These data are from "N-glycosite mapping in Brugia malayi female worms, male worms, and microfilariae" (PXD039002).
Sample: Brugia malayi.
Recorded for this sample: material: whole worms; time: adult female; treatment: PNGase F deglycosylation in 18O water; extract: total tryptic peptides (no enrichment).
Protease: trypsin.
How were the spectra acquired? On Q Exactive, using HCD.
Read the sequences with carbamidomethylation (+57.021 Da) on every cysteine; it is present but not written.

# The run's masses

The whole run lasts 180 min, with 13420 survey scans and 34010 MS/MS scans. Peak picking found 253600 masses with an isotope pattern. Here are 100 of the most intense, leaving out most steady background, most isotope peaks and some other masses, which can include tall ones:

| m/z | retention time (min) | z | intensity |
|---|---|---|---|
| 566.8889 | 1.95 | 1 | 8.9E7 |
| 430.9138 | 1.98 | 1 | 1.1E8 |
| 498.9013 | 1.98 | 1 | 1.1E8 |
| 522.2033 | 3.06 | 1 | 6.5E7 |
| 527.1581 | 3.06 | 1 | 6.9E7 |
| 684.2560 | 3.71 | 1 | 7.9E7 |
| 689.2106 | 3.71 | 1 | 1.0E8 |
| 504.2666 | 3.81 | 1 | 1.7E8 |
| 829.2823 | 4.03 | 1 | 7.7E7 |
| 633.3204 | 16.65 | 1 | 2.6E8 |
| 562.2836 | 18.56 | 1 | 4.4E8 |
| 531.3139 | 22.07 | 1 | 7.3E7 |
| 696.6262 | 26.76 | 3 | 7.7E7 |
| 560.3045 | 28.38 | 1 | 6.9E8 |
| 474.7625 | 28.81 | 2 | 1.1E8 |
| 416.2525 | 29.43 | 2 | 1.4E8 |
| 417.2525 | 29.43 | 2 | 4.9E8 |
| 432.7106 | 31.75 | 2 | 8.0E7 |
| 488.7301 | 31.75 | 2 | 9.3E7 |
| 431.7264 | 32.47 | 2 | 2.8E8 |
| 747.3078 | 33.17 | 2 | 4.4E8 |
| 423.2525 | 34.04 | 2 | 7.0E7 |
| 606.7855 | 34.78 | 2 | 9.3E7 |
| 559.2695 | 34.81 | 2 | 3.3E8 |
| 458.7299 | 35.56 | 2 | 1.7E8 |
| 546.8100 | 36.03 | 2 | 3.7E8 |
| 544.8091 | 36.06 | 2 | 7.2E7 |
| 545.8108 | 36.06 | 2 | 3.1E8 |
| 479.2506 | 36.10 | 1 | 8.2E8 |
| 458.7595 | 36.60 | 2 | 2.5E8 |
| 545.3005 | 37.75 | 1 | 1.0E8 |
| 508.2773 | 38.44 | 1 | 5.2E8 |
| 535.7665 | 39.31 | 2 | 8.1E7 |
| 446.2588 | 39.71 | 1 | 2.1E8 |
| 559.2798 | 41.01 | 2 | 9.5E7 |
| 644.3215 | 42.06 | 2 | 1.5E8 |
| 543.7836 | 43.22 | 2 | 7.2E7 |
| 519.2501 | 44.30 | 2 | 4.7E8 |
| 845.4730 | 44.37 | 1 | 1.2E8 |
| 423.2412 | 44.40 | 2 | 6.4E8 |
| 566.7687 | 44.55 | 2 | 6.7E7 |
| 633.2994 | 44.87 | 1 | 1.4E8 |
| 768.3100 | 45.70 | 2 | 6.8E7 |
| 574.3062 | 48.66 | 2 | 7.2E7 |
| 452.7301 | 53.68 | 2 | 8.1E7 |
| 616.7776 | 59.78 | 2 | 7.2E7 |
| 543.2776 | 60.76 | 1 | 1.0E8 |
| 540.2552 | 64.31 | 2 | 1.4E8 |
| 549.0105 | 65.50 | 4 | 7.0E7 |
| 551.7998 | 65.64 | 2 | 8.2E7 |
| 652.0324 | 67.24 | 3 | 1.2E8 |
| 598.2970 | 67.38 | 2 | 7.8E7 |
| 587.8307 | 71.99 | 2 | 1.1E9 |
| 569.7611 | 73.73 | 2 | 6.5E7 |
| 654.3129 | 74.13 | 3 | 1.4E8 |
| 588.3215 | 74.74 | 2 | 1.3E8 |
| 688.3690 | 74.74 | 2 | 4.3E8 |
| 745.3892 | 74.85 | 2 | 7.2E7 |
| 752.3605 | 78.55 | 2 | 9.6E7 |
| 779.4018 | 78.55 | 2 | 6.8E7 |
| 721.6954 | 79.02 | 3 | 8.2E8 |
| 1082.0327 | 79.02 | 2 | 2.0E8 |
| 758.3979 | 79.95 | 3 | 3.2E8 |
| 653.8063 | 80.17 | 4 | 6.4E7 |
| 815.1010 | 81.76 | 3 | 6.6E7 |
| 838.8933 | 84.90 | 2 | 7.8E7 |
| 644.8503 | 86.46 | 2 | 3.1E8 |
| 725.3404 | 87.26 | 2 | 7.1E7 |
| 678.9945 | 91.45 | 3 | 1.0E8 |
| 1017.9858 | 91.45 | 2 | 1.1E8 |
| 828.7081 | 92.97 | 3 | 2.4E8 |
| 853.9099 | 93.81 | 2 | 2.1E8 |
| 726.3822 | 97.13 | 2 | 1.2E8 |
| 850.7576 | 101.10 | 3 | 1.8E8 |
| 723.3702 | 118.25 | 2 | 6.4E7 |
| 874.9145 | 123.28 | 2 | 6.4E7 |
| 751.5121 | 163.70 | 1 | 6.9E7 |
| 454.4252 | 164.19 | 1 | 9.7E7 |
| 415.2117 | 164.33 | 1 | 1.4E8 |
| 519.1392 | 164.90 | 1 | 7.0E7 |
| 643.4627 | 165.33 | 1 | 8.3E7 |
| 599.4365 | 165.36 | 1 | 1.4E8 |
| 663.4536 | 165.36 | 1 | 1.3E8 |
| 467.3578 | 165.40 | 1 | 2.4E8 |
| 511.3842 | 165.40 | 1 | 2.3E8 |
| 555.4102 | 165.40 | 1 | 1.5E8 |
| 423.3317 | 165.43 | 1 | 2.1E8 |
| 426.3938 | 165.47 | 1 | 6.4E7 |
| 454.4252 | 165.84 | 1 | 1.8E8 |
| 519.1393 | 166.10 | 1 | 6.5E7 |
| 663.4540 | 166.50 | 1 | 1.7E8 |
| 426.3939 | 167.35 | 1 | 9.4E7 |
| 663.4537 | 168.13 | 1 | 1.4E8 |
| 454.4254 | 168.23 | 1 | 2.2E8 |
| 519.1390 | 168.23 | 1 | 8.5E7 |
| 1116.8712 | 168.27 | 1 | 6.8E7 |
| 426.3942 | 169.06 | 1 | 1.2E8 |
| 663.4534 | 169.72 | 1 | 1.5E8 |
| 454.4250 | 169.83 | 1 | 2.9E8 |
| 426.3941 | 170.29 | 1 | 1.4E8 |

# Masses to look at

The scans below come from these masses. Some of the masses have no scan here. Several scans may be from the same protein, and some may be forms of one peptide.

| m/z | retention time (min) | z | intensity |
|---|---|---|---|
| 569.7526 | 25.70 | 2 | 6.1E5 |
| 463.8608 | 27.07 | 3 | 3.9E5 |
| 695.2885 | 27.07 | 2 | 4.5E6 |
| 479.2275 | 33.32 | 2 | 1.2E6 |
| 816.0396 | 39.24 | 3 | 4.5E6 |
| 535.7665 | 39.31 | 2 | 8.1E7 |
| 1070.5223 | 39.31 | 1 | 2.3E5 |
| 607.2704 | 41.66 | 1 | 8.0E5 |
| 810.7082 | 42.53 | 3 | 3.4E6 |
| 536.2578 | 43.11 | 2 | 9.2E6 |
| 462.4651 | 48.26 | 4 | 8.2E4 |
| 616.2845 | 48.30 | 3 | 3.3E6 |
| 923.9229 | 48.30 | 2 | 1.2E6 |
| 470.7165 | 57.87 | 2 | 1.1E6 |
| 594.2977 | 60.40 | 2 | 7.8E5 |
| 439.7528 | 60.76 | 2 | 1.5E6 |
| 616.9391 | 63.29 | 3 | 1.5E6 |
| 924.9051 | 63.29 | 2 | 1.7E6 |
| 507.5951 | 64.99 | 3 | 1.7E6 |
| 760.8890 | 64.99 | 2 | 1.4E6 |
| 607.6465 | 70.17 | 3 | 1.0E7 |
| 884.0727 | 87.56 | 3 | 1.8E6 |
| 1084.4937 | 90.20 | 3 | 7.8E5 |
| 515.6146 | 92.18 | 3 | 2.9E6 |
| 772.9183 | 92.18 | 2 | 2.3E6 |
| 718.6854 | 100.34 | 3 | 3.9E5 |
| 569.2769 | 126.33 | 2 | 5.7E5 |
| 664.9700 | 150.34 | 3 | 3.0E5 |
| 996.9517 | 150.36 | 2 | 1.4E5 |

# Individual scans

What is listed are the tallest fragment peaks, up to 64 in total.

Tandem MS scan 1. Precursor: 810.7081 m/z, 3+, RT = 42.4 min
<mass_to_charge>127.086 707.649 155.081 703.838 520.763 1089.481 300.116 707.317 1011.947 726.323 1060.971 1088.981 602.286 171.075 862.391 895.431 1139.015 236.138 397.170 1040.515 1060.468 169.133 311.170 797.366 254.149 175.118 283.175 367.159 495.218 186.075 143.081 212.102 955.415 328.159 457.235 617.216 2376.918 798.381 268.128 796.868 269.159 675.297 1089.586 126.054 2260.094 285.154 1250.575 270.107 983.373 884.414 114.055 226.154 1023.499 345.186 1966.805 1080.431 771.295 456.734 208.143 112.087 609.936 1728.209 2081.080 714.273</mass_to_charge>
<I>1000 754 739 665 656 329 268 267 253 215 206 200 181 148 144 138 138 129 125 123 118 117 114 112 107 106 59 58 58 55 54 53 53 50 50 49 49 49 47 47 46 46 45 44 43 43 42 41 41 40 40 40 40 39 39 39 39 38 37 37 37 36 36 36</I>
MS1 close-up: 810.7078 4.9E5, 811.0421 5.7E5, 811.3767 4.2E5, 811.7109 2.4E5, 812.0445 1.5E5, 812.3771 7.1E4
Annotated peaks: 175.118 [y1 +R] | 345.186 [y3 +P(ox)G] | 602.286 [y6 +P(ox)GS] | 456.734 [y9^2+ +PGR] | 1040.515 [y11 +GA] | 520.763 [y11^2+] | 703.838 [y15^2+] | 796.868 [y17^2+ +GE] | 862.391 [y18^2+ +M] | 955.415 [y20^2+ +GE] | 1011.947 [y21^2+ +P(ox)] | 1060.468 [y22^2+ +P] | 1088.981 [y23^2+ +G] | 726.323 [y23^3+] | 155.081 [b2 +GP] | 254.149 [b3 +V] | 311.170 [b4 +G] | 328.159 [y3-NH3] | 798.381 [y8-NH3] | 895.431 [y9-NH3] | 1023.499 [y11-NH3] | 236.138 [b3-H2O] | 127.086 [a2] | 226.154 [a3] | 283.175 [a4] | 143.081 [internal-P(ox)G-CO] | 171.075 [internal-P(ox)G] | 268.128 [internal-GPP(ox)] | 270.107 [internal-GPD] | 300.116 [internal-P(ox)GE] | 367.159 [internal-PGPD] | 397.170 [internal-PP(ox)GE] | 495.218 [internal-PGPDGA] | 617.216 [internal-P(ox)GEMGE] | 112.087 [Imm-R-NH3] | 1060.971 [y22^2+ isotope] | 1089.481 [y23^2+ isotope]
ID: GPVGPP(ox)GEMGEPGPDGAPGRP(ox)GSP(ox)GR [medium, 75%]
From: Bm9021 (Bm1_13015, A0A0J9XNX4), if the peptide is right

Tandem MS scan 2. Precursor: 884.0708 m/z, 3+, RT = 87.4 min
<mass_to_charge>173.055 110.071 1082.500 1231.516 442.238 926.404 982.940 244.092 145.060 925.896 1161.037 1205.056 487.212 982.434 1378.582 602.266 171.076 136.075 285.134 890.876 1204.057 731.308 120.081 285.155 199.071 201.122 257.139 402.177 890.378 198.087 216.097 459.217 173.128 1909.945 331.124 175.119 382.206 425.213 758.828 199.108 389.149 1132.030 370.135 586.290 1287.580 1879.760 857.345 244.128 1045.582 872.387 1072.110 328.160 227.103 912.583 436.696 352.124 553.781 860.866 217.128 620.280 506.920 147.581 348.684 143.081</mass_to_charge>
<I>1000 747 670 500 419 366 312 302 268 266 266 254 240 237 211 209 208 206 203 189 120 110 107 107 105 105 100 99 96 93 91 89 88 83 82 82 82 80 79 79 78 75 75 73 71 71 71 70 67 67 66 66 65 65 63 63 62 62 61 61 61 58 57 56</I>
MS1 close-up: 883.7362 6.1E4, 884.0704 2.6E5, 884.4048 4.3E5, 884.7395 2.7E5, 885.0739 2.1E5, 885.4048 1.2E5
Annotated peaks: 175.119 [y1 +R] | 442.238 [y4 +PP(ox)G] | 602.266 [y5 +C] | 731.308 [y6 +E] | 1231.516 [y11] | 1378.582 [y12 +F] | 890.378 [y15^2+ +TYH] | 925.896 [y16^2+ +A] | 982.434 [y17^2+ +L] | 1082.500 [y19^2+ +SL] | 1132.030 [y20^2+ +V] | 1204.057 [y22^2+ +SG] | 173.055 [b2 +DG] | 244.092 [b3 +A] | 331.124 [b4 +S] | 487.212 [b6 +GV] | 328.160 [y3-NH3] | 425.213 [y4-NH3] | 370.135 [b5-H2O] | 145.060 [a2] | 216.097 [a3] | 459.217 [a6] | 143.081 [internal-P(ox)G-CO] | 171.076 [internal-P(ox)G] | 173.128 [internal-SL-CO] | 201.122 [internal-SL] | 244.128 [internal-SGV] | 257.139 [internal-HF-CO] | 285.134 [internal-HF] | 402.177 [internal-TYH] | 110.071 [Imm-H] | 120.081 [Imm-F] | 136.075 [Imm-Y] | 890.876 [y15^2+ isotope] | 926.404 [y16^2+ isotope] | 982.940 [y17^2+ isotope]
ID: DGASGVSLLATYHFP(ox)GGCIECPP(ox)GR [medium, 75%]
From: Bm9021 (Bm1_13015, A0A0J9XNX4), if the peptide is right

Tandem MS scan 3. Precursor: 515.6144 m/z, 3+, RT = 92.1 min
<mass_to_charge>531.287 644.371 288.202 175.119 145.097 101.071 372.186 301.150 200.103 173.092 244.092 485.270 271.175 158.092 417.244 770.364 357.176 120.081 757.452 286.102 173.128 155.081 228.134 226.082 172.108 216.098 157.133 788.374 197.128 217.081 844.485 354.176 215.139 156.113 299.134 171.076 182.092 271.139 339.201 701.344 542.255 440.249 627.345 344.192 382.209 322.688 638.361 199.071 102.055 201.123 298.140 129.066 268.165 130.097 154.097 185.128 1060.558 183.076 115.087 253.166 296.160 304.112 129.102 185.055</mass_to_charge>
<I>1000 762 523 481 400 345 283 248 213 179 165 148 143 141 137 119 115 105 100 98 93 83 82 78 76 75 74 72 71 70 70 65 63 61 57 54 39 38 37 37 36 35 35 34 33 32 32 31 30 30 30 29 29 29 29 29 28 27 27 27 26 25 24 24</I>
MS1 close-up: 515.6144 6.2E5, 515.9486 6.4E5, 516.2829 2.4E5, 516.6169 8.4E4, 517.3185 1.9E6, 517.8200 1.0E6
Annotated peaks: 175.119 [y1 +R] | 288.202 [y2 +L] | 417.244 [y3 +E] | 531.287 [y4 +N] | 644.371 [y5 +I] | 322.688 [y5^2+] | 757.452 [y6 +L] | 844.485 [y7 +S] | 1060.558 [y9 +TD] | 173.092 [b2 +TA] | 301.150 [b3 +Q] | 372.186 [b4 +A] | 485.270 [b5 +I] | 701.344 [b7 +TD] | 788.374 [b8 +S] | 158.092 [y1-NH3] | 271.175 [y2-NH3] | 627.345 [y5-NH3] | 155.081 [b2-H2O] | 354.176 [b4-H2O] | 770.364 [b8-H2O] | 145.097 [a2] | 344.192 [a4] | 157.133 [internal-AI-CO] | 172.108 [internal-AQ-CO] | 173.128 [internal-SL-CO] | 185.128 [internal-AI] | 197.128 [internal-IT-H2O] | 199.071 [internal-TD-H2O] | 200.103 [internal-AQ] | 201.123 [internal-SL] | 215.139 [internal-IT] | 216.098 [internal-NE-CO] | 217.081 [internal-TD] | 226.082 [internal-NE-H2O] | 228.134 [internal-IN] | 244.092 [internal-NE] | 271.139 [internal-AQA] | 286.102 [internal-TDS-H2O] | 304.112 [internal-TDS] | 357.176 [internal-INE] | 101.071 [Imm-Q] | 102.055 [Imm-E]
ID: TAQAITDSLINELR [high, 99%]
From: Protein disulfide-isomerase A6 homolog (bma-pdi-6, A0A0H5S7C9)

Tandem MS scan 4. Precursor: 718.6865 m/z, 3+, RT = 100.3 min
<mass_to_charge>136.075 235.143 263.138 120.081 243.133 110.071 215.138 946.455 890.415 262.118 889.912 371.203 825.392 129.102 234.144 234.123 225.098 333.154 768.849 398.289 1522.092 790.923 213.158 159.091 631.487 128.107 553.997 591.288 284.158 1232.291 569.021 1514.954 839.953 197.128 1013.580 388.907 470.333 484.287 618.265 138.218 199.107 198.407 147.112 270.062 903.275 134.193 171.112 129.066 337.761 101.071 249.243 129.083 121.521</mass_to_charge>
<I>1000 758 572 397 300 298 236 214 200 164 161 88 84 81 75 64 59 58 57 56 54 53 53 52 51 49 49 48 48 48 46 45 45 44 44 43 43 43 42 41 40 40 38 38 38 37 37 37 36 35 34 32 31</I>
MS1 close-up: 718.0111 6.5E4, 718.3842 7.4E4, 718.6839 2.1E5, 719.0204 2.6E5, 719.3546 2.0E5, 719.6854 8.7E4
Annotated peaks: 147.112 [y1 +K] | 234.144 [y2 +S] | 371.203 [y3 +H] | 484.287 [y4 +L] | 768.849 [y13^2+] | 825.392 [y14^2+ +L] | 889.912 [y15^2+ +E] | 946.455 [y16^2+ +I] | 263.138 [b2 +YV] | 129.102 [y1-H2O] | 235.143 [a2] | 197.128 [internal-LT-H2O] | 213.158 [internal-VI] | 215.138 [internal-LT] | 225.098 [internal-HS] | 234.123 [internal-NF-CO] | 243.133 [internal-IE] | 262.118 [internal-NF] | 110.071 [Imm-H] | 120.081 [Imm-F] | 136.075 [Imm-Y] | 890.415 [y15^2+ isotope]
ID: YVIELTDSNFEEMVLHSK [fairly high, 90%]
From: Protein disulfide-isomerase A6 homolog (bma-pdi-6, A0A0H5S7C9)

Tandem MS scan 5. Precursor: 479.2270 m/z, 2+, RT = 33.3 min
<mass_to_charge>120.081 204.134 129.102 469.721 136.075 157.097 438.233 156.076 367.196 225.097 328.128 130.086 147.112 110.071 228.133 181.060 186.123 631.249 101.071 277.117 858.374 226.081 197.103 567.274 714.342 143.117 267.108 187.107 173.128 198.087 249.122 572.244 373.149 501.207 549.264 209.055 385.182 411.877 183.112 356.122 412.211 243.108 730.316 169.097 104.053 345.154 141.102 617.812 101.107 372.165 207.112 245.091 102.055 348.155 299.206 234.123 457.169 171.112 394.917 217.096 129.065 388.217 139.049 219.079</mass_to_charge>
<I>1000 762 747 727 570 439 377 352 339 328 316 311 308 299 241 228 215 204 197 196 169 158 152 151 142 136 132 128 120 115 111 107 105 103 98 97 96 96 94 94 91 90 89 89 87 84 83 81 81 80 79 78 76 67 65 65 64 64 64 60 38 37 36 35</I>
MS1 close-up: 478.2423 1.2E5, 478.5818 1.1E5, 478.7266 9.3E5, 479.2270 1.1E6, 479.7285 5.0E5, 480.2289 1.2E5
Annotated peaks: 156.076 [y1 +H] | 385.182 [y3 +TQ] | 631.249 [y5 +DM] | 730.316 [y6 +V] | 858.374 [y8 +GA] | 157.097 [b2 +VG] | 228.133 [b3 +A] | 267.108 [y2-NH3] | 129.102 [a2] | 101.071 [Imm-Q] | 104.053 [Imm-M] | 110.071 [Imm-H]
ID: VGAVDMTQH [fairly high, 95%]
From: Protein disulfide-isomerase A6 homolog (bma-pdi-6, A0A0H5S7C9)
Apparently also in the isolation window: QNFEAYGK [z=2] - 147.112 [y1] | 204.134 [y2] | 243.108 [b2] | 367.196 [y3] | 438.233 [y4] | 567.274 [y5] | 714.342 [y6]

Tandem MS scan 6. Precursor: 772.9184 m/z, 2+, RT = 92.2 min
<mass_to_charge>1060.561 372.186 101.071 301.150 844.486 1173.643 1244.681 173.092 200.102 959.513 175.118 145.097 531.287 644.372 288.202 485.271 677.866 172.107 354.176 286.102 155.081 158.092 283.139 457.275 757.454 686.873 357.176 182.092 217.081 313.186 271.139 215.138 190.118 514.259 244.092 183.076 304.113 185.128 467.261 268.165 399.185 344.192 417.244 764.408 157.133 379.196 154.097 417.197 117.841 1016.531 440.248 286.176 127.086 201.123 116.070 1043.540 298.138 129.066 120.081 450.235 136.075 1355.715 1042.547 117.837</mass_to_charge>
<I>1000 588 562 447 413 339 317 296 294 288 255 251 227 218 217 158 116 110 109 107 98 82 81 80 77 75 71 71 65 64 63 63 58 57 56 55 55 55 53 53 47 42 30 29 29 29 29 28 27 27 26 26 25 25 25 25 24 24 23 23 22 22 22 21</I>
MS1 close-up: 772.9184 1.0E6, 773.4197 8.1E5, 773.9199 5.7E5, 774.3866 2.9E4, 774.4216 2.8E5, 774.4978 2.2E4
The same neutral mass as scan 3, in a different charge state and at about the same time. Recurring here: that scan's y1, y2, y3, y4, y5, y6, y7 and y9.
Annotated peaks: 175.118 [y1 +R] | 288.202 [y2 +L] | 417.244 [y3 +E] | 531.287 [y4 +N] | 644.372 [y5 +I] | 757.454 [y6 +L] | 844.486 [y7 +S] | 959.513 [y8 +D] | 1060.561 [y9 +T] | 1173.643 [y10 +I] | 1244.681 [y11 +A] | 686.873 [y12^2+ +Q] | 173.092 [b2 +TA] | 301.150 [b3 +Q] | 372.186 [b4 +A] | 485.271 [b5 +I] | 158.092 [y1-NH3] | 514.259 [y4-NH3] | 1042.547 [y9-H2O] | 1043.540 [y9-NH3] | 1355.715 [y12-NH3] | 677.866 [y12-H2O^2+] | 155.081 [b2-H2O] | 283.139 [b3-H2O] | 354.176 [b4-H2O] | 467.261 [b5-H2O] | 145.097 [a2] | 344.192 [a4] | 457.275 [a5] | 764.408 [parent-NH3^2+] | 157.133 [internal-AI-CO] | 172.107 [internal-AQ-CO] | 185.128 [internal-AI] | 200.102 [internal-AQ] | 201.123 [internal-SL] | 215.138 [internal-IT] | 217.081 [internal-TD] | 244.092 [internal-NE] | 268.165 [internal-AIT-H2O] | 271.139 [internal-AQA] | 286.102 [internal-TDS-H2O] | 286.176 [internal-AIT] | 304.113 [internal-TDS] | 313.186 [internal-QAI] | 357.176 [internal-INE] | 417.197 [internal-ITDS] | 101.071 [Imm-Q]
ID: TAQAITDSLINELR [high, 99%]
From: Protein disulfide-isomerase A6 homolog (bma-pdi-6, A0A0H5S7C9)

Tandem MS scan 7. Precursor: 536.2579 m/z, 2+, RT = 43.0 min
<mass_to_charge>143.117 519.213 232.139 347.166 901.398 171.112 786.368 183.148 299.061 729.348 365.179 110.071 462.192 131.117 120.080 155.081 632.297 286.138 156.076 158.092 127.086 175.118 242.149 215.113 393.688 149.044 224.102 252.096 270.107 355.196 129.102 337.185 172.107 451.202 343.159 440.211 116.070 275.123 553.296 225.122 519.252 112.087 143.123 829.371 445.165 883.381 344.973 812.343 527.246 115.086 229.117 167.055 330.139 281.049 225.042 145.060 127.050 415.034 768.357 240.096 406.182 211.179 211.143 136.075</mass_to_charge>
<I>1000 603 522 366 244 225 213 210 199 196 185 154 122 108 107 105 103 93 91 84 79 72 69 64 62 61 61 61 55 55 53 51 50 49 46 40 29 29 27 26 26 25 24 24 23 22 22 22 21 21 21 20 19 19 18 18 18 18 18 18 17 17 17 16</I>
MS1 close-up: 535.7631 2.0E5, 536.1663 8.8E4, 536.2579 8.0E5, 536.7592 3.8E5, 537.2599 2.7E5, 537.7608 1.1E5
Annotated peaks: 175.118 [y1 +R] | 232.139 [y2 +G] | 347.166 [y3 +D] | 462.192 [y4 +N(deam)] | 519.213 [y5 +G] | 632.297 [y6 +I] | 729.348 [y7 +P] | 365.179 [y7^2+] | 786.368 [y8 +G] | 393.688 [y8^2+] | 901.398 [y9 +D] | 451.202 [y9^2+] | 171.112 [b2 +GI] | 286.138 [b3 +D] | 343.159 [b4 +G] | 440.211 [b5 +P] | 553.296 [b6 +I] | 158.092 [y1-NH3] | 215.113 [y2-NH3] | 330.139 [y3-NH3] | 445.165 [y4-NH3] | 768.357 [y8-H2O] | 883.381 [y9-H2O] | 143.117 [a2] | 527.246 [parent-H2O^2+] | 127.086 [internal-GP-CO] | 155.081 [internal-GP] | 183.148 [internal-PI-CO] | 211.143 [internal-PI] | 229.117 [internal-ID] | 270.107 [internal-DGP] | 112.087 [Imm-R-NH3]
ID: GIDGPIGN(deam)DGR [high, 99%]
From: Bm9021 (Bm1_13015, A0A0J9XNX4)

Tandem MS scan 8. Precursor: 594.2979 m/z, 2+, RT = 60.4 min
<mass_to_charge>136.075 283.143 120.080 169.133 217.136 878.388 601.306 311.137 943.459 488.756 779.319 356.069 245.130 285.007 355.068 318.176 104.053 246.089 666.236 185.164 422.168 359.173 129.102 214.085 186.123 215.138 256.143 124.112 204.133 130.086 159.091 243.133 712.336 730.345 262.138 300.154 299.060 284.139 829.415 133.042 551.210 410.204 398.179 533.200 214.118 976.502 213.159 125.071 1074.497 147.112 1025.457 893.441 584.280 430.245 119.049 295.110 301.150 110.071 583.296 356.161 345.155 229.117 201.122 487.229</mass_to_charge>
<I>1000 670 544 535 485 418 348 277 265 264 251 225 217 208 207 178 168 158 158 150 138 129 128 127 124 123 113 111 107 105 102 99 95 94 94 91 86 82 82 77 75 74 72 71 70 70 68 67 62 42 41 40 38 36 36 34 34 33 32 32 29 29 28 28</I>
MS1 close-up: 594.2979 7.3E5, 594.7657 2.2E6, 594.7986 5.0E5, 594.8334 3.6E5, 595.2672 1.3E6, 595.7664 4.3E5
Annotated peaks: 147.112 [y1 +K] | 204.133 [y2 +G] | 318.176 [y3 +N] | 601.306 [y5 +PW] | 730.345 [y6 +E] | 829.415 [y7 +V] | 943.459 [y8 +N] | 1074.497 [y9 +M] | 245.130 [b2 +IM] | 359.173 [b3 +N] | 129.102 [y1-H2O] | 130.086 [y1-NH3] | 186.123 [y2-H2O] | 301.150 [y3-NH3] | 487.229 [y4-NH3] | 584.280 [y5-NH3] | 712.336 [y6-H2O] | 217.136 [a2] | 345.155 [internal-MNV] | 398.179 [internal-PWN] | 104.053 [Imm-M] | 159.091 [Imm-W]
ID: IMNVEPWNGK [high, 99%]
From: Protein disulfide-isomerase A6 homolog (bma-pdi-6, A0A0H5S7C9)
Apparently also in the isolation window: YFVLDECDK [z=2] - 262.138 [y2] | 311.137 [b2] | 410.204 [b3] | 422.168 [y3] | 551.210 [y4] | 666.236 [y5] | 779.319 [y6] | 878.388 [y7] | 1025.457 [y8]

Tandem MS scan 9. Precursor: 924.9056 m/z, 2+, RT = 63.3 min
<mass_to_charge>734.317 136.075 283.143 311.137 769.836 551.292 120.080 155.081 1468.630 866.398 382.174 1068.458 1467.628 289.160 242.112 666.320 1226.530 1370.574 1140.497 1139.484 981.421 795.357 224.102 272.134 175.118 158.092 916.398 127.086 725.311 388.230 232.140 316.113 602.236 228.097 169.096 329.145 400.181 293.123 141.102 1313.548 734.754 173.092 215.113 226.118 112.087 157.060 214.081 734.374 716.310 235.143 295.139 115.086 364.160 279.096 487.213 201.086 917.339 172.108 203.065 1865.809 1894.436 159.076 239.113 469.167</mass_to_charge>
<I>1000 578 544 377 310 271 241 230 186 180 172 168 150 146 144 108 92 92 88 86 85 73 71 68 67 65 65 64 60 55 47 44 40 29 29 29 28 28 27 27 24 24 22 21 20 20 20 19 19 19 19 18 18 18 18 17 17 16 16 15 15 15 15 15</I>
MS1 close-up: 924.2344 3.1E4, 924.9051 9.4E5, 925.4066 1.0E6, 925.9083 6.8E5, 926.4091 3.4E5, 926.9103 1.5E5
Annotated peaks: 175.118 [y1 +R] | 232.140 [y2 +G] | 289.160 [y3 +G] | 388.230 [y4 +V] | 551.292 [y5 +Y] | 666.320 [y6 +D] | 795.357 [y7 +E] | 866.398 [y8 +A] | 981.421 [y9 +D] | 1068.458 [y10 +S] | 1139.484 [y11 +A] | 1226.530 [y12 +S] | 1313.548 [y13 +S] | 1370.574 [y14 +G] | 1467.628 [y15 +P] | 734.317 [y15^2+] | 769.836 [y16^2+ +A] | 311.137 [b2 +YF] | 382.174 [b3 +A] | 158.092 [y1-NH3] | 215.113 [y2-NH3] | 272.134 [y3-NH3] | 725.311 [y15-H2O^2+] | 293.123 [b2-H2O] | 364.160 [b3-H2O] | 283.143 [a2] | 916.398 [parent-NH3^2+] | 127.086 [internal-PG-CO] | 141.102 [internal-AP-CO] | 155.081 [internal-PG] | 159.076 [internal-SA] | 169.096 [internal-AP] | 173.092 [internal-AE-CO] | 201.086 [internal-AE] | 203.065 [internal-SD] | 224.102 [internal-PGS-H2O] | 226.118 [internal-APG] | 242.112 [internal-PGS] | 279.096 [internal-DY] | 316.113 [internal-DAE] | 329.145 [internal-PGSS] | 400.181 [internal-PGSSA] | 487.213 [internal-PGSSAS] | 112.087 [Imm-R-NH3] | 120.080 [Imm-F] | 136.075 [Imm-Y] | 1140.497 [y11 isotope] | 1468.630 [y15 isotope]
ID: YFAPGSSASDAEDYVGGR [high, 99%]
From: Protein disulfide-isomerase A6 homolog (bma-pdi-6, A0A0H5S7C9)

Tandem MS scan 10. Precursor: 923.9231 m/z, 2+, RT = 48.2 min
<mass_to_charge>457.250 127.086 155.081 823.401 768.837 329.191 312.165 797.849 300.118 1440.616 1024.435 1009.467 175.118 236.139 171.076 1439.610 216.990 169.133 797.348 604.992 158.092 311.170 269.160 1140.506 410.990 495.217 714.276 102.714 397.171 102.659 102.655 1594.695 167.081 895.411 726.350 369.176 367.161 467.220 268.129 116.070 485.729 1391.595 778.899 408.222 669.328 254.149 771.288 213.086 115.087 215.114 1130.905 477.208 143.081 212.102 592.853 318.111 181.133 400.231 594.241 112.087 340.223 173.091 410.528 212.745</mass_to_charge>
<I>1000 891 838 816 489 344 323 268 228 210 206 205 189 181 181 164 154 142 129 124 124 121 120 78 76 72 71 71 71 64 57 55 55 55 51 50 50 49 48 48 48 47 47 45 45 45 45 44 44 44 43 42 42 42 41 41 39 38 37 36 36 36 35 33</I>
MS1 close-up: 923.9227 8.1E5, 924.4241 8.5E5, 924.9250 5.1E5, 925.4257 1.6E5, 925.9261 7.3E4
Annotated peaks: 175.118 [y1 +R] | 329.191 [y3 +PG] | 400.231 [y4 +A] | 457.250 [y5 +G] | 669.328 [y7 +PD] | 726.350 [y8 +G] | 823.401 [y9 +P] | 1009.467 [y11 +GE] | 1140.506 [y12 +M] | 1439.610 [y15 +P(ox)GE] | 768.837 [y16^2+ +P] | 797.348 [y17^2+ +G] | 155.081 [b2 +GP] | 254.149 [b3 +V] | 311.170 [b4 +G] | 408.222 [b5 +P] | 1024.435 [b11] | 158.092 [y1-NH3] | 215.114 [y2-NH3] | 312.165 [y3-NH3] | 236.139 [b3-H2O] | 127.086 [a2] | 143.081 [internal-P(ox)G-CO] | 171.076 [internal-P(ox)G] | 213.086 [internal-PD] | 268.129 [internal-GPP(ox)] | 300.118 [internal-P(ox)GE] | 318.111 [internal-GEM] | 367.161 [internal-PGPD] | 397.171 [internal-PP(ox)GE] | 495.217 [internal-PGPDGA] | 112.087 [Imm-R-NH3] | 1440.616 [y15 isotope]
ID: GPVGPP(ox)GEMGEPGPDGAPGR [high, 98%]
From: Bm9021 (Bm1_13015, A0A0J9XNX4)

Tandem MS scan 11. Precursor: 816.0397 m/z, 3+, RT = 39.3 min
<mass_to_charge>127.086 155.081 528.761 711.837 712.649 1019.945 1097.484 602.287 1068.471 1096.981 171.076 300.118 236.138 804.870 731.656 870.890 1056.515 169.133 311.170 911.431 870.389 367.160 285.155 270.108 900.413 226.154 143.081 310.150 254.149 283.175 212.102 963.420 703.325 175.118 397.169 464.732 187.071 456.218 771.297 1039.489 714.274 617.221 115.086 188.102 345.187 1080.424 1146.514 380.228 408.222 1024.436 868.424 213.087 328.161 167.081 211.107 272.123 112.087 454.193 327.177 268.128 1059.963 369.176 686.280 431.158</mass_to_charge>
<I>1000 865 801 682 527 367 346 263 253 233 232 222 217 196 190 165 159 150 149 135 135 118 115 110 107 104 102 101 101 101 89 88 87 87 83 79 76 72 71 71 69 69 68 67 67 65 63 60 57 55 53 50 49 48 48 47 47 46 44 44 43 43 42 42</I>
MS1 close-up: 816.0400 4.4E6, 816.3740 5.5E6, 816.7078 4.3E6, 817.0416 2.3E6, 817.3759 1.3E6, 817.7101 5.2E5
Relative to scan 10, this peptide measures about 599.27 Da heavier. The peaks in common include that scan's b2, b3, b4, b5, b11 and y1. Moved by the same mass, divided by the ion's charge: scan 10's y5 to 1056.515 (y11 here), y16^2+ to 1068.471 (y22^2+ here), y17^2+ to 1096.981 (y23^2+ here).
Annotated peaks: 175.118 [y1 +R] | 345.187 [y3 +P(ox)G] | 602.287 [y6 +P(ox)GS] | 464.732 [y9^2+ +P(ox)GR] | 1056.515 [y11 +GA] | 528.761 [y11^2+] | 711.837 [y15^2+] | 804.870 [y17^2+ +GE] | 870.389 [y18^2+ +M] | 963.420 [y20^2+ +GE] | 1019.945 [y21^2+ +P(ox)] | 1068.471 [y22^2+ +P] | 1096.981 [y23^2+ +G] | 731.656 [y23^3+] | 1146.514 [y24^2+ +V] | 155.081 [b2 +GP] | 254.149 [b3 +V] | 311.170 [b4 +G] | 408.222 [b5 +P] | 1024.436 [b11] | 327.177 [y3-H2O] | 328.161 [y3-NH3] | 911.431 [y9-NH3] | 456.218 [y9-NH3^2+] | 1039.489 [y11-NH3] | 703.325 [y15-NH3^2+] | 1059.963 [y22-NH3^2+] | 236.138 [b3-H2O] | 127.086 [a2] | 226.154 [a3] | 283.175 [a4] | 380.228 [a5] | 143.081 [internal-P(ox)G-CO] | 171.076 [internal-P(ox)G] | 187.071 [internal-GE] | 211.107 [internal-PP(ox)] | 213.087 [internal-PD] | 268.128 [internal-GPP(ox)] | 270.108 [internal-GPD] | 300.118 [internal-P(ox)GE] | 367.160 [internal-PGPD] | 397.169 [internal-PP(ox)GE] | 431.158 [internal-P(ox)GEM] | 454.193 [internal-PDGAP(ox)] | 617.221 [internal-P(ox)GEMGE] | 112.087 [Imm-R-NH3] | 870.890 [y18^2+ isotope] | 1097.484 [y23^2+ isotope]
ID: GPVGPP(ox)GEMGEPGPDGAP(ox)GRP(ox)GSP(ox)GR [medium, 75%]
From: Bm9021 (Bm1_13015, A0A0J9XNX4), if the peptide is right

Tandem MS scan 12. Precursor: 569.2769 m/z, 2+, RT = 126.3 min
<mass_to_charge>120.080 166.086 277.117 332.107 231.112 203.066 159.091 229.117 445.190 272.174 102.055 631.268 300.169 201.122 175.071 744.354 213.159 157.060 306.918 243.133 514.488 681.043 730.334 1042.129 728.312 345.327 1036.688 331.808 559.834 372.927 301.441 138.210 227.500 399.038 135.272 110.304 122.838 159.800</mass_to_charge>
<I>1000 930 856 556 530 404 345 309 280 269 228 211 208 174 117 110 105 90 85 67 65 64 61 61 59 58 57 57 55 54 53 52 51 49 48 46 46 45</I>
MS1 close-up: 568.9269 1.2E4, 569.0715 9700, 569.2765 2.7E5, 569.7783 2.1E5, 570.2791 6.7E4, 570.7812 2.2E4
Annotated peaks: 166.086 [y1 +F] | 203.066 [b2 +SD] | 332.107 [b3 +E] | 445.190 [b4 +I] | 631.268 [b5 +W] | 744.354 [b6 +I] | 277.117 [y2-H2O] | 175.071 [a2] | 201.122 [internal-VE-CO] | 213.159 [internal-IV] | 229.117 [internal-VE] | 243.133 [internal-EI] | 272.174 [internal-IW-CO] | 300.169 [internal-IW] | 102.055 [Imm-E] | 120.080 [Imm-F] | 159.091 [Imm-W]
ID: SDEIWIVEF [high, 99%]
From: Protein disulfide-isomerase A6 homolog (bma-pdi-6, A0A0H5S7C9)

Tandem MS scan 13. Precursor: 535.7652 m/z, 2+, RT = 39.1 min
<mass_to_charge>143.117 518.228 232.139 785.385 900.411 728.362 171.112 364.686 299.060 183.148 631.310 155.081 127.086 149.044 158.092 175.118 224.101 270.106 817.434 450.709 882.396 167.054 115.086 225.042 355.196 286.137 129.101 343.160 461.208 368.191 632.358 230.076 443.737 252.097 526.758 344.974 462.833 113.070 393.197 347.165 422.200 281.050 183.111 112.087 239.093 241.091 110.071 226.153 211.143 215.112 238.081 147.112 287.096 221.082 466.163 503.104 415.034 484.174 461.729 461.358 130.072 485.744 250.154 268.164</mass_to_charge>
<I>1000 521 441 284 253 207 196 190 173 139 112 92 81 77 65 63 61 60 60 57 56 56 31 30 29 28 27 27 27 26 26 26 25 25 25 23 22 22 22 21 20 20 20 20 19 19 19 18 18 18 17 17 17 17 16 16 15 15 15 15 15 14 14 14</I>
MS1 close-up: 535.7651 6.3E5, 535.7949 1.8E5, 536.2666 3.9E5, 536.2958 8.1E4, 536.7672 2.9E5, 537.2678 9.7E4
Relative to scan 7, the neutral mass is about 0.99 Da lighter. The peaks in common include scan 7's b2, b3, b4, y1, y2 and y3. Moved by the same mass, divided by the ion's charge: scan 7's y4 to 461.208, y5 to 518.228, y6 to 631.310, y7 to 728.362, y7^2+ to 364.686.
Annotated peaks: 175.118 [y1 +R] | 232.139 [y2 +G] | 347.165 [y3 +D] | 461.208 [y4 +N] | 518.228 [y5 +G] | 631.310 [y6 +I] | 728.362 [y7 +P] | 364.686 [y7^2+] | 785.385 [y8 +G] | 393.197 [y8^2+] | 900.411 [y9 +D] | 450.709 [y9^2+] | 171.112 [b2 +GI] | 286.137 [b3 +D] | 343.160 [b4 +G] | 158.092 [y1-NH3] | 215.112 [y2-NH3] | 882.396 [y9-H2O] | 422.200 [b5-H2O] | 143.117 [a2] | 526.758 [parent-H2O^2+] | 127.086 [internal-GP-CO] | 155.081 [internal-GP] | 183.148 [internal-PI-CO] | 211.143 [internal-PI] | 230.076 [internal-ND] | 268.164 [internal-GPI] | 270.106 [internal-DGP] | 287.096 [internal-GND] | 112.087 [Imm-R-NH3]
ID: GIDGPIGNDGR [high, 99%]
From: Bm9021 (Bm1_13015, A0A0J9XNX4)

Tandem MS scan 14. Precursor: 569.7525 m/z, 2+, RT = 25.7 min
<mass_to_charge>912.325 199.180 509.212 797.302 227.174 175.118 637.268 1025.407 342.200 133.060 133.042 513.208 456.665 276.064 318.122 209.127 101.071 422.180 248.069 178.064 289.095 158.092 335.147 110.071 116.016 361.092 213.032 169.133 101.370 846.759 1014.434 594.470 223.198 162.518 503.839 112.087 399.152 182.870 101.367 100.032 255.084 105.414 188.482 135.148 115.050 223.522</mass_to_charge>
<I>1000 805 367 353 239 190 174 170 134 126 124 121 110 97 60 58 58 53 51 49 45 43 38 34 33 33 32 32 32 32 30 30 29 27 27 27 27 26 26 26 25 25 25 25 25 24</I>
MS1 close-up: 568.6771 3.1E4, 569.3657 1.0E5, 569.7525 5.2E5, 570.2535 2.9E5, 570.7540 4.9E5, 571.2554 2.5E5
Annotated peaks: 175.118 [y1 +R] | 335.147 [y2 +C] | 422.180 [y3 +S] | 509.212 [y4 +S] | 637.268 [y5 +Q] | 797.302 [y6 +C] | 399.152 [y6^2+] | 912.325 [y7 +D] | 456.665 [y7^2+] | 1025.407 [y8 +L] | 513.208 [y8^2+] | 227.174 [b2 +IL] | 342.200 [b3 +D] | 158.092 [y1-NH3] | 318.122 [y2-NH3] | 199.180 [a2] | 248.069 [internal-SC] | 276.064 [internal-DC] | 289.095 [internal-CQ] | 101.071 [Imm-Q] | 112.087 [Imm-R-NH3] | 133.042 [Imm-C(cam)]
ID: ILDCQSSCR [high, 99%]
From: Protein disulfide-isomerase A6 homolog (bma-pdi-6, A0A0H5S7C9)

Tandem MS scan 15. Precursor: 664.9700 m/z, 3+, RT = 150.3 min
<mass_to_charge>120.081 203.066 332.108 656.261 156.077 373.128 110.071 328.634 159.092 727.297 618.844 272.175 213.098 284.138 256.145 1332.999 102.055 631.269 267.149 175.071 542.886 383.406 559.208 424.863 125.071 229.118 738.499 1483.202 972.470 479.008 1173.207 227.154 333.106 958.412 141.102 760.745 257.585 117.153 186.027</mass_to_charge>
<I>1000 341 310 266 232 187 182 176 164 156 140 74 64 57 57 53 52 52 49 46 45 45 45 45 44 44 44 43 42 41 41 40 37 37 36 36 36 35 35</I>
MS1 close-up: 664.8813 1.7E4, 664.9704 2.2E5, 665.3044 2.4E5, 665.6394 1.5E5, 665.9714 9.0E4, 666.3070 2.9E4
Compared with scan 12, the neutral mass is about 855.35 Da heavier. Recurring here: that scan's b2, b3 and b5.
Annotated peaks: 156.077 [y1 +H] | 213.098 [y2 +G] | 373.128 [y3 +C] | 559.208 [y4 +W] | 656.261 [y5 +P] | 328.634 [y5^2+] | 727.297 [y6 +A] | 203.066 [b2 +SD] | 332.108 [b3 +E] | 631.269 [b5 +IW] | 972.470 [b8 +IVE] | 175.071 [a2] | 229.118 [internal-VE] | 256.145 [internal-PW-CO] | 284.138 [internal-PW] | 102.055 [Imm-E] | 110.071 [Imm-H] | 120.081 [Imm-F] | 159.092 [Imm-W]
ID: SDEIWIVEFFAPWCGH [high, 99%]
From: Protein disulfide-isomerase A6 homolog (bma-pdi-6, A0A0H5S7C9)

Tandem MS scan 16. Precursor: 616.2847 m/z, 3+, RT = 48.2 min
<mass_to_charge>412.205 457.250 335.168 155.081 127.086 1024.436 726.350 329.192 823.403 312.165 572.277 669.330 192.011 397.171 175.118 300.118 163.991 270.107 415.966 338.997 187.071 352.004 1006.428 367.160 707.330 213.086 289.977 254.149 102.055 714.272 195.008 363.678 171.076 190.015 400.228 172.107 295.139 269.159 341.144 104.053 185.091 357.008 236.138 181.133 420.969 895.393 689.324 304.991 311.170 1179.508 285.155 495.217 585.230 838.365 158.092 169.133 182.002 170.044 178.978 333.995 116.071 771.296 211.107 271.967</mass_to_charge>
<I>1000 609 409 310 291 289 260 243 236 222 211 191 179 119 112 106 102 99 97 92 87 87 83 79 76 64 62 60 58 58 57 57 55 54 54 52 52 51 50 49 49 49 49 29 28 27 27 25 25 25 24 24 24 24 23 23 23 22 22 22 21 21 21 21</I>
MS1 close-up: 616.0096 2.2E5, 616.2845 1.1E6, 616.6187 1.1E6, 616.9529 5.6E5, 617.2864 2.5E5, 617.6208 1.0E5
The same neutral mass as scan 10, in a different charge state and at about the same time. The peaks in common include scan 10's b11, y1, y3, y4, y5, y7, y8 and y9.
Annotated peaks: 175.118 [y1 +R] | 329.192 [y3 +PG] | 400.228 [y4 +A] | 457.250 [y5 +G] | 572.277 [y6 +D] | 669.330 [y7 +P] | 335.168 [y7^2+] | 726.350 [y8 +G] | 363.678 [y8^2+] | 823.403 [y9 +P] | 412.205 [y9^2+] | 155.081 [b2 +GP] | 254.149 [b3 +V] | 311.170 [b4 +G] | 707.330 [b8] | 838.365 [b9 +M] | 895.393 [b10 +G] | 1024.436 [b11 +E] | 158.092 [y1-NH3] | 312.165 [y3-NH3] | 236.138 [b3-H2O] | 689.324 [b8-H2O] | 1006.428 [b11-H2O] | 127.086 [a2] | 171.076 [internal-P(ox)G] | 185.091 [internal-PD-CO] | 187.071 [internal-GE] | 211.107 [internal-PP(ox)] | 213.086 [internal-PD] | 270.107 [internal-GPD] | 300.118 [internal-P(ox)GE] | 341.144 [internal-GEPG] | 367.160 [internal-PGPD] | 397.171 [internal-PP(ox)GE] | 495.217 [internal-PGPDGA] | 585.230 [internal-PP(ox)GEMG] | 102.055 [Imm-E] | 104.053 [Imm-M]
ID: GPVGPP(ox)GEMGEPGPDGAPGR [fairly high, 90%] / GPVGP(ox)PGEMGEPGPDGAPGR [very low, 5%]
From: Bm9021 (Bm1_13015, A0A0J9XNX4)

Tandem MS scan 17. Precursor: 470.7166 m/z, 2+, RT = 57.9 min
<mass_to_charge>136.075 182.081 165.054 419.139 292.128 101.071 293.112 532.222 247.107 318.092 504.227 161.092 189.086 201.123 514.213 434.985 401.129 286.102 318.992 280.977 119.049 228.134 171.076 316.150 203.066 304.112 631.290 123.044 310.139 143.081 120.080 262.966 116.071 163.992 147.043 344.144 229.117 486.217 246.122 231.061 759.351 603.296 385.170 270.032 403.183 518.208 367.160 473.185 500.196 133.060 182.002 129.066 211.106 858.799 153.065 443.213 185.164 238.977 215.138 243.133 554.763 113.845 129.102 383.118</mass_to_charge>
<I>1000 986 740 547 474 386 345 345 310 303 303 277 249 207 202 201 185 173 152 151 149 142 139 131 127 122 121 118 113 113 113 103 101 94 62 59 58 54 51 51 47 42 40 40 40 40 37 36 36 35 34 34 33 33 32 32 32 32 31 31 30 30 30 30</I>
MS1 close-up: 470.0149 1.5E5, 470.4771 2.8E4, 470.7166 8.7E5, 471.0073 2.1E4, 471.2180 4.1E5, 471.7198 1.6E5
Annotated peaks: 182.081 [y1 +Y] | 310.139 [y2 +Q] | 189.086 [b2 +TS] | 304.112 [b3 +D] | 419.139 [b4 +D] | 532.222 [b5 +I] | 631.290 [b6 +V] | 759.351 [b7 +Q] | 292.128 [y2-H2O] | 293.112 [y2-NH3] | 171.076 [b2-H2O] | 286.102 [b3-H2O] | 401.129 [b4-H2O] | 514.213 [b5-H2O] | 161.092 [a2] | 504.227 [a5] | 603.296 [a6] | 201.123 [internal-DI-CO] | 203.066 [internal-SD] | 228.134 [internal-VQ] | 229.117 [internal-DI] | 231.061 [internal-DD] | 318.092 [internal-SDD] | 344.144 [internal-DDI] | 443.213 [internal-DDIV] | 101.071 [Imm-Q] | 136.075 [Imm-Y]
ID: TSDDIVQY [high, 99%]
From: Protein disulfide-isomerase A6 homolog (bma-pdi-6, A0A0H5S7C9)

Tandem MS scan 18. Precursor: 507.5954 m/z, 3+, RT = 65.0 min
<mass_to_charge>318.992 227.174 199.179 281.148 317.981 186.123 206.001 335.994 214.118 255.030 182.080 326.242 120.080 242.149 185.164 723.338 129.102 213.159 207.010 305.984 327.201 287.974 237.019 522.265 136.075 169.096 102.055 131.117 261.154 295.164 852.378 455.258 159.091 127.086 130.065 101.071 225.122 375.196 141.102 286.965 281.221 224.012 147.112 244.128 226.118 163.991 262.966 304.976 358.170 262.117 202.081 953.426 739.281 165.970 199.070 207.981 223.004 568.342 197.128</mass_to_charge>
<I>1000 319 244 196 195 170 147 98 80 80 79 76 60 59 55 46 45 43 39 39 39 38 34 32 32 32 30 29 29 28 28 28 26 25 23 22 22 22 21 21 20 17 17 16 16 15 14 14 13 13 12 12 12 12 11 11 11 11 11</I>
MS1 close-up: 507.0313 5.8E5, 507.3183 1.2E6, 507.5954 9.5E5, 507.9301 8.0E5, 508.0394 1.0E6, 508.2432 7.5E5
Annotated peaks: 147.112 [y1 +K] | 261.154 [y2 +N] | 375.196 [y3 +N] | 522.265 [y4 +F] | 723.338 [y6 +SN] | 852.378 [y7 +E] | 953.426 [y8 +T] | 214.118 [b2 +NV] | 327.201 [b3 +I] | 455.258 [b4 +Q] | 568.342 [b5 +L] | 129.102 [y1-H2O] | 244.128 [y2-NH3] | 358.170 [y3-NH3] | 186.123 [a2] | 101.071 [Imm-Q] | 102.055 [Imm-E] | 120.080 [Imm-F]
ID: NVIQLTESNFNNK [high, 99%]
From: Protein disulfide-isomerase A6 homolog (bma-pdi-6, A0A0H5S7C9)

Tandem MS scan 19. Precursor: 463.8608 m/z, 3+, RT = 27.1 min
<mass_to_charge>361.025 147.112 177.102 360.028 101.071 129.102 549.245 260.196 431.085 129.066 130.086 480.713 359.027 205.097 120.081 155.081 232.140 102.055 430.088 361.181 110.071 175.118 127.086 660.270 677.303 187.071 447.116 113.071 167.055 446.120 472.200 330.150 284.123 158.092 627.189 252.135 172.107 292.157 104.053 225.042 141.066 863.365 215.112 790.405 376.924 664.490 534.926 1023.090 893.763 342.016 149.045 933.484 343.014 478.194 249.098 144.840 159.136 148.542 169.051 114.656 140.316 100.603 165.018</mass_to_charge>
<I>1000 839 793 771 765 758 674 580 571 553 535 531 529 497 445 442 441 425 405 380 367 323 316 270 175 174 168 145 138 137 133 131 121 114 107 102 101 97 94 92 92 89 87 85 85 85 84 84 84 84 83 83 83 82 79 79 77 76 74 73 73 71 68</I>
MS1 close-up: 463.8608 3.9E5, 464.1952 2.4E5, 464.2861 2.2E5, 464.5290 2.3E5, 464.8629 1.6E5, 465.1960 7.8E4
Annotated peaks: 175.118 [y1 +R] | 232.140 [y2 +G] | 361.181 [y3 +E] | 549.245 [y5 +GM] | 677.303 [y6 +Q] | 863.365 [y8 +GE] | 480.713 [y9^2+ +P] | 129.066 [b2 +GA] | 158.092 [y1-NH3] | 215.112 [y2-NH3] | 660.270 [y6-NH3] | 330.150 [y6-H2O^2+] | 472.200 [y9-NH3^2+] | 101.071 [a2] | 284.123 [internal-GEP] | 102.055 [Imm-E] | 104.053 [Imm-M]
ID: GADGEPGEQGMEGR [high, 99%]
From: Bm9021 (Bm1_13015, A0A0J9XNX4)

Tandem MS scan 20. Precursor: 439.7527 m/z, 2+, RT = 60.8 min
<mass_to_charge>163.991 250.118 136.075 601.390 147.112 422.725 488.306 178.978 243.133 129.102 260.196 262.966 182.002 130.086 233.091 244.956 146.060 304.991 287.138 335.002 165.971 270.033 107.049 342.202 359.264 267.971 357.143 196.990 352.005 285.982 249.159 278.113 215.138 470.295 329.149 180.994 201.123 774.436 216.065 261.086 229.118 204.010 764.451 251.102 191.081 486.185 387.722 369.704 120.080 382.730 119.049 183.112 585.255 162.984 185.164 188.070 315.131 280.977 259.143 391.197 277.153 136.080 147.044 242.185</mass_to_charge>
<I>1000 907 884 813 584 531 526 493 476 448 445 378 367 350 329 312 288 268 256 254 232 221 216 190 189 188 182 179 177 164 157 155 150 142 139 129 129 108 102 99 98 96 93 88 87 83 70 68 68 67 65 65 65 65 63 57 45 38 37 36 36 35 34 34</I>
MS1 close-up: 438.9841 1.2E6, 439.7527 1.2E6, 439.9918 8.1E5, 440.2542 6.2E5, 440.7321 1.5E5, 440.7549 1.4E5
Annotated peaks: 147.112 [y1 +K] | 260.196 [y2 +L] | 359.264 [y3 +V] | 488.306 [y4 +E] | 601.390 [y5 +L] | 764.451 [y6 +Y] | 382.730 [y6^2+] | 278.113 [b2 +NY] | 391.197 [b3 +L] | 129.102 [y1-H2O] | 130.086 [y1-NH3] | 242.185 [y2-H2O] | 470.295 [y4-H2O] | 261.086 [b2-NH3] | 250.118 [a2] | 342.202 [internal-LEV] | 136.075 [Imm-Y]
ID: NYLEVLK [high, 99%]
From: Protein disulfide-isomerase A6 homolog (bma-pdi-6, A0A0H5S7C9)

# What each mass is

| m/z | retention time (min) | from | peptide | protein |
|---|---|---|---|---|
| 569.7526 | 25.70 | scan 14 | ILDCQSSCR | bma-pdi-6 |
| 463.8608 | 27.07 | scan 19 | GADGEPGEQGMEGR | Bm9021 (A0A0J9XNX4) |
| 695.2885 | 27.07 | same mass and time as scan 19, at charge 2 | GADGEPGEQGMEGR | Bm9021 (A0A0J9XNX4) |
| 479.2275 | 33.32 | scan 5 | VGAVDMTQH | bma-pdi-6 |
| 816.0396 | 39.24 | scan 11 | GPVGPP(ox)GEMGEPGPDGAP(ox)GRP(ox)GSP(ox)GR (uncertain) | Bm9021 (A0A0J9XNX4), if the peptide is right |
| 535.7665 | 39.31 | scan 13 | GIDGPIGNDGR | Bm9021 (A0A0J9XNX4) |
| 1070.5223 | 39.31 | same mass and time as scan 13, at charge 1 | GIDGPIGNDGR | Bm9021 (A0A0J9XNX4) |
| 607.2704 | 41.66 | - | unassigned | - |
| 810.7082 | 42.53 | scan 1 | GPVGPP(ox)GEMGEPGPDGAPGRP(ox)GSP(ox)GR (uncertain) | Bm9021 (A0A0J9XNX4), if the peptide is right |
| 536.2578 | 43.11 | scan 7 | GIDGPIGN(deam)DGR | Bm9021 (A0A0J9XNX4) |
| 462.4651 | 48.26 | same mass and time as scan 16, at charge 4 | GPVGPP(ox)GEMGEPGPDGAPGR (site uncertain) | Bm9021 (A0A0J9XNX4) |
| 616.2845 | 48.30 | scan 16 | GPVGPP(ox)GEMGEPGPDGAPGR (site uncertain) | Bm9021 (A0A0J9XNX4) |
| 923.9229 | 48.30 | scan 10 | GPVGPP(ox)GEMGEPGPDGAPGR | Bm9021 (A0A0J9XNX4) |
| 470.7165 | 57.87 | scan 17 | TSDDIVQY | bma-pdi-6 |
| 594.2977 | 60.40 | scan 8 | IMNVEPWNGK | bma-pdi-6 |
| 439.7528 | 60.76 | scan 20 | NYLEVLK | bma-pdi-6 |
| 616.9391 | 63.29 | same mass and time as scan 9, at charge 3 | YFAPGSSASDAEDYVGGR | bma-pdi-6 |
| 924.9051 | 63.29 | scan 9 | YFAPGSSASDAEDYVGGR | bma-pdi-6 |
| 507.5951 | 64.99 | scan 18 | NVIQLTESNFNNK | bma-pdi-6 |
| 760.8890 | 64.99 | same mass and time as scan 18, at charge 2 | NVIQLTESNFNNK | bma-pdi-6 |
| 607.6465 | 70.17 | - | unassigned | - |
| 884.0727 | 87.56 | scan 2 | DGASGVSLLATYHFP(ox)GGCIECPP(ox)GR (uncertain) | Bm9021 (A0A0J9XNX4), if the peptide is right |
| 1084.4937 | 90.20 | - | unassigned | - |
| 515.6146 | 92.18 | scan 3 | TAQAITDSLINELR | bma-pdi-6 |
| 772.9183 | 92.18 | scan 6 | TAQAITDSLINELR | bma-pdi-6 |
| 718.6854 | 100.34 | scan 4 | YVIELTDSNFEEMVLHSK | bma-pdi-6 |
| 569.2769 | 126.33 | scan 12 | SDEIWIVEF | bma-pdi-6 |
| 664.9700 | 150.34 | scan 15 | SDEIWIVEFFAPWCGH | bma-pdi-6 |
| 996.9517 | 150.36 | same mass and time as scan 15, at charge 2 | SDEIWIVEFFAPWCGH | bma-pdi-6 |

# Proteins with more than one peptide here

- Scans 3, 4, 5, 6, 8, 9, 12, 14, 15, 17, 18 and 20: 11 peptides of Protein disulfide-isomerase A6 homolog (bma-pdi-6, A0A0H5S7C9). These scans cover residues 22-34, 38-53, 74-82, 115-128, 155-172, 232-257, 298-306, 308-314 and 399-408 of its 435 residues.
- Scans 7, 10, 13, 16 and 19: 3 peptides of Bm9021 (Bm1_13015, A0A0J9XNX4). These scans cover residues 112-122, 179-198 and 235-248 of its 291 residues. Scans 1, 2 and 11 may belong here too.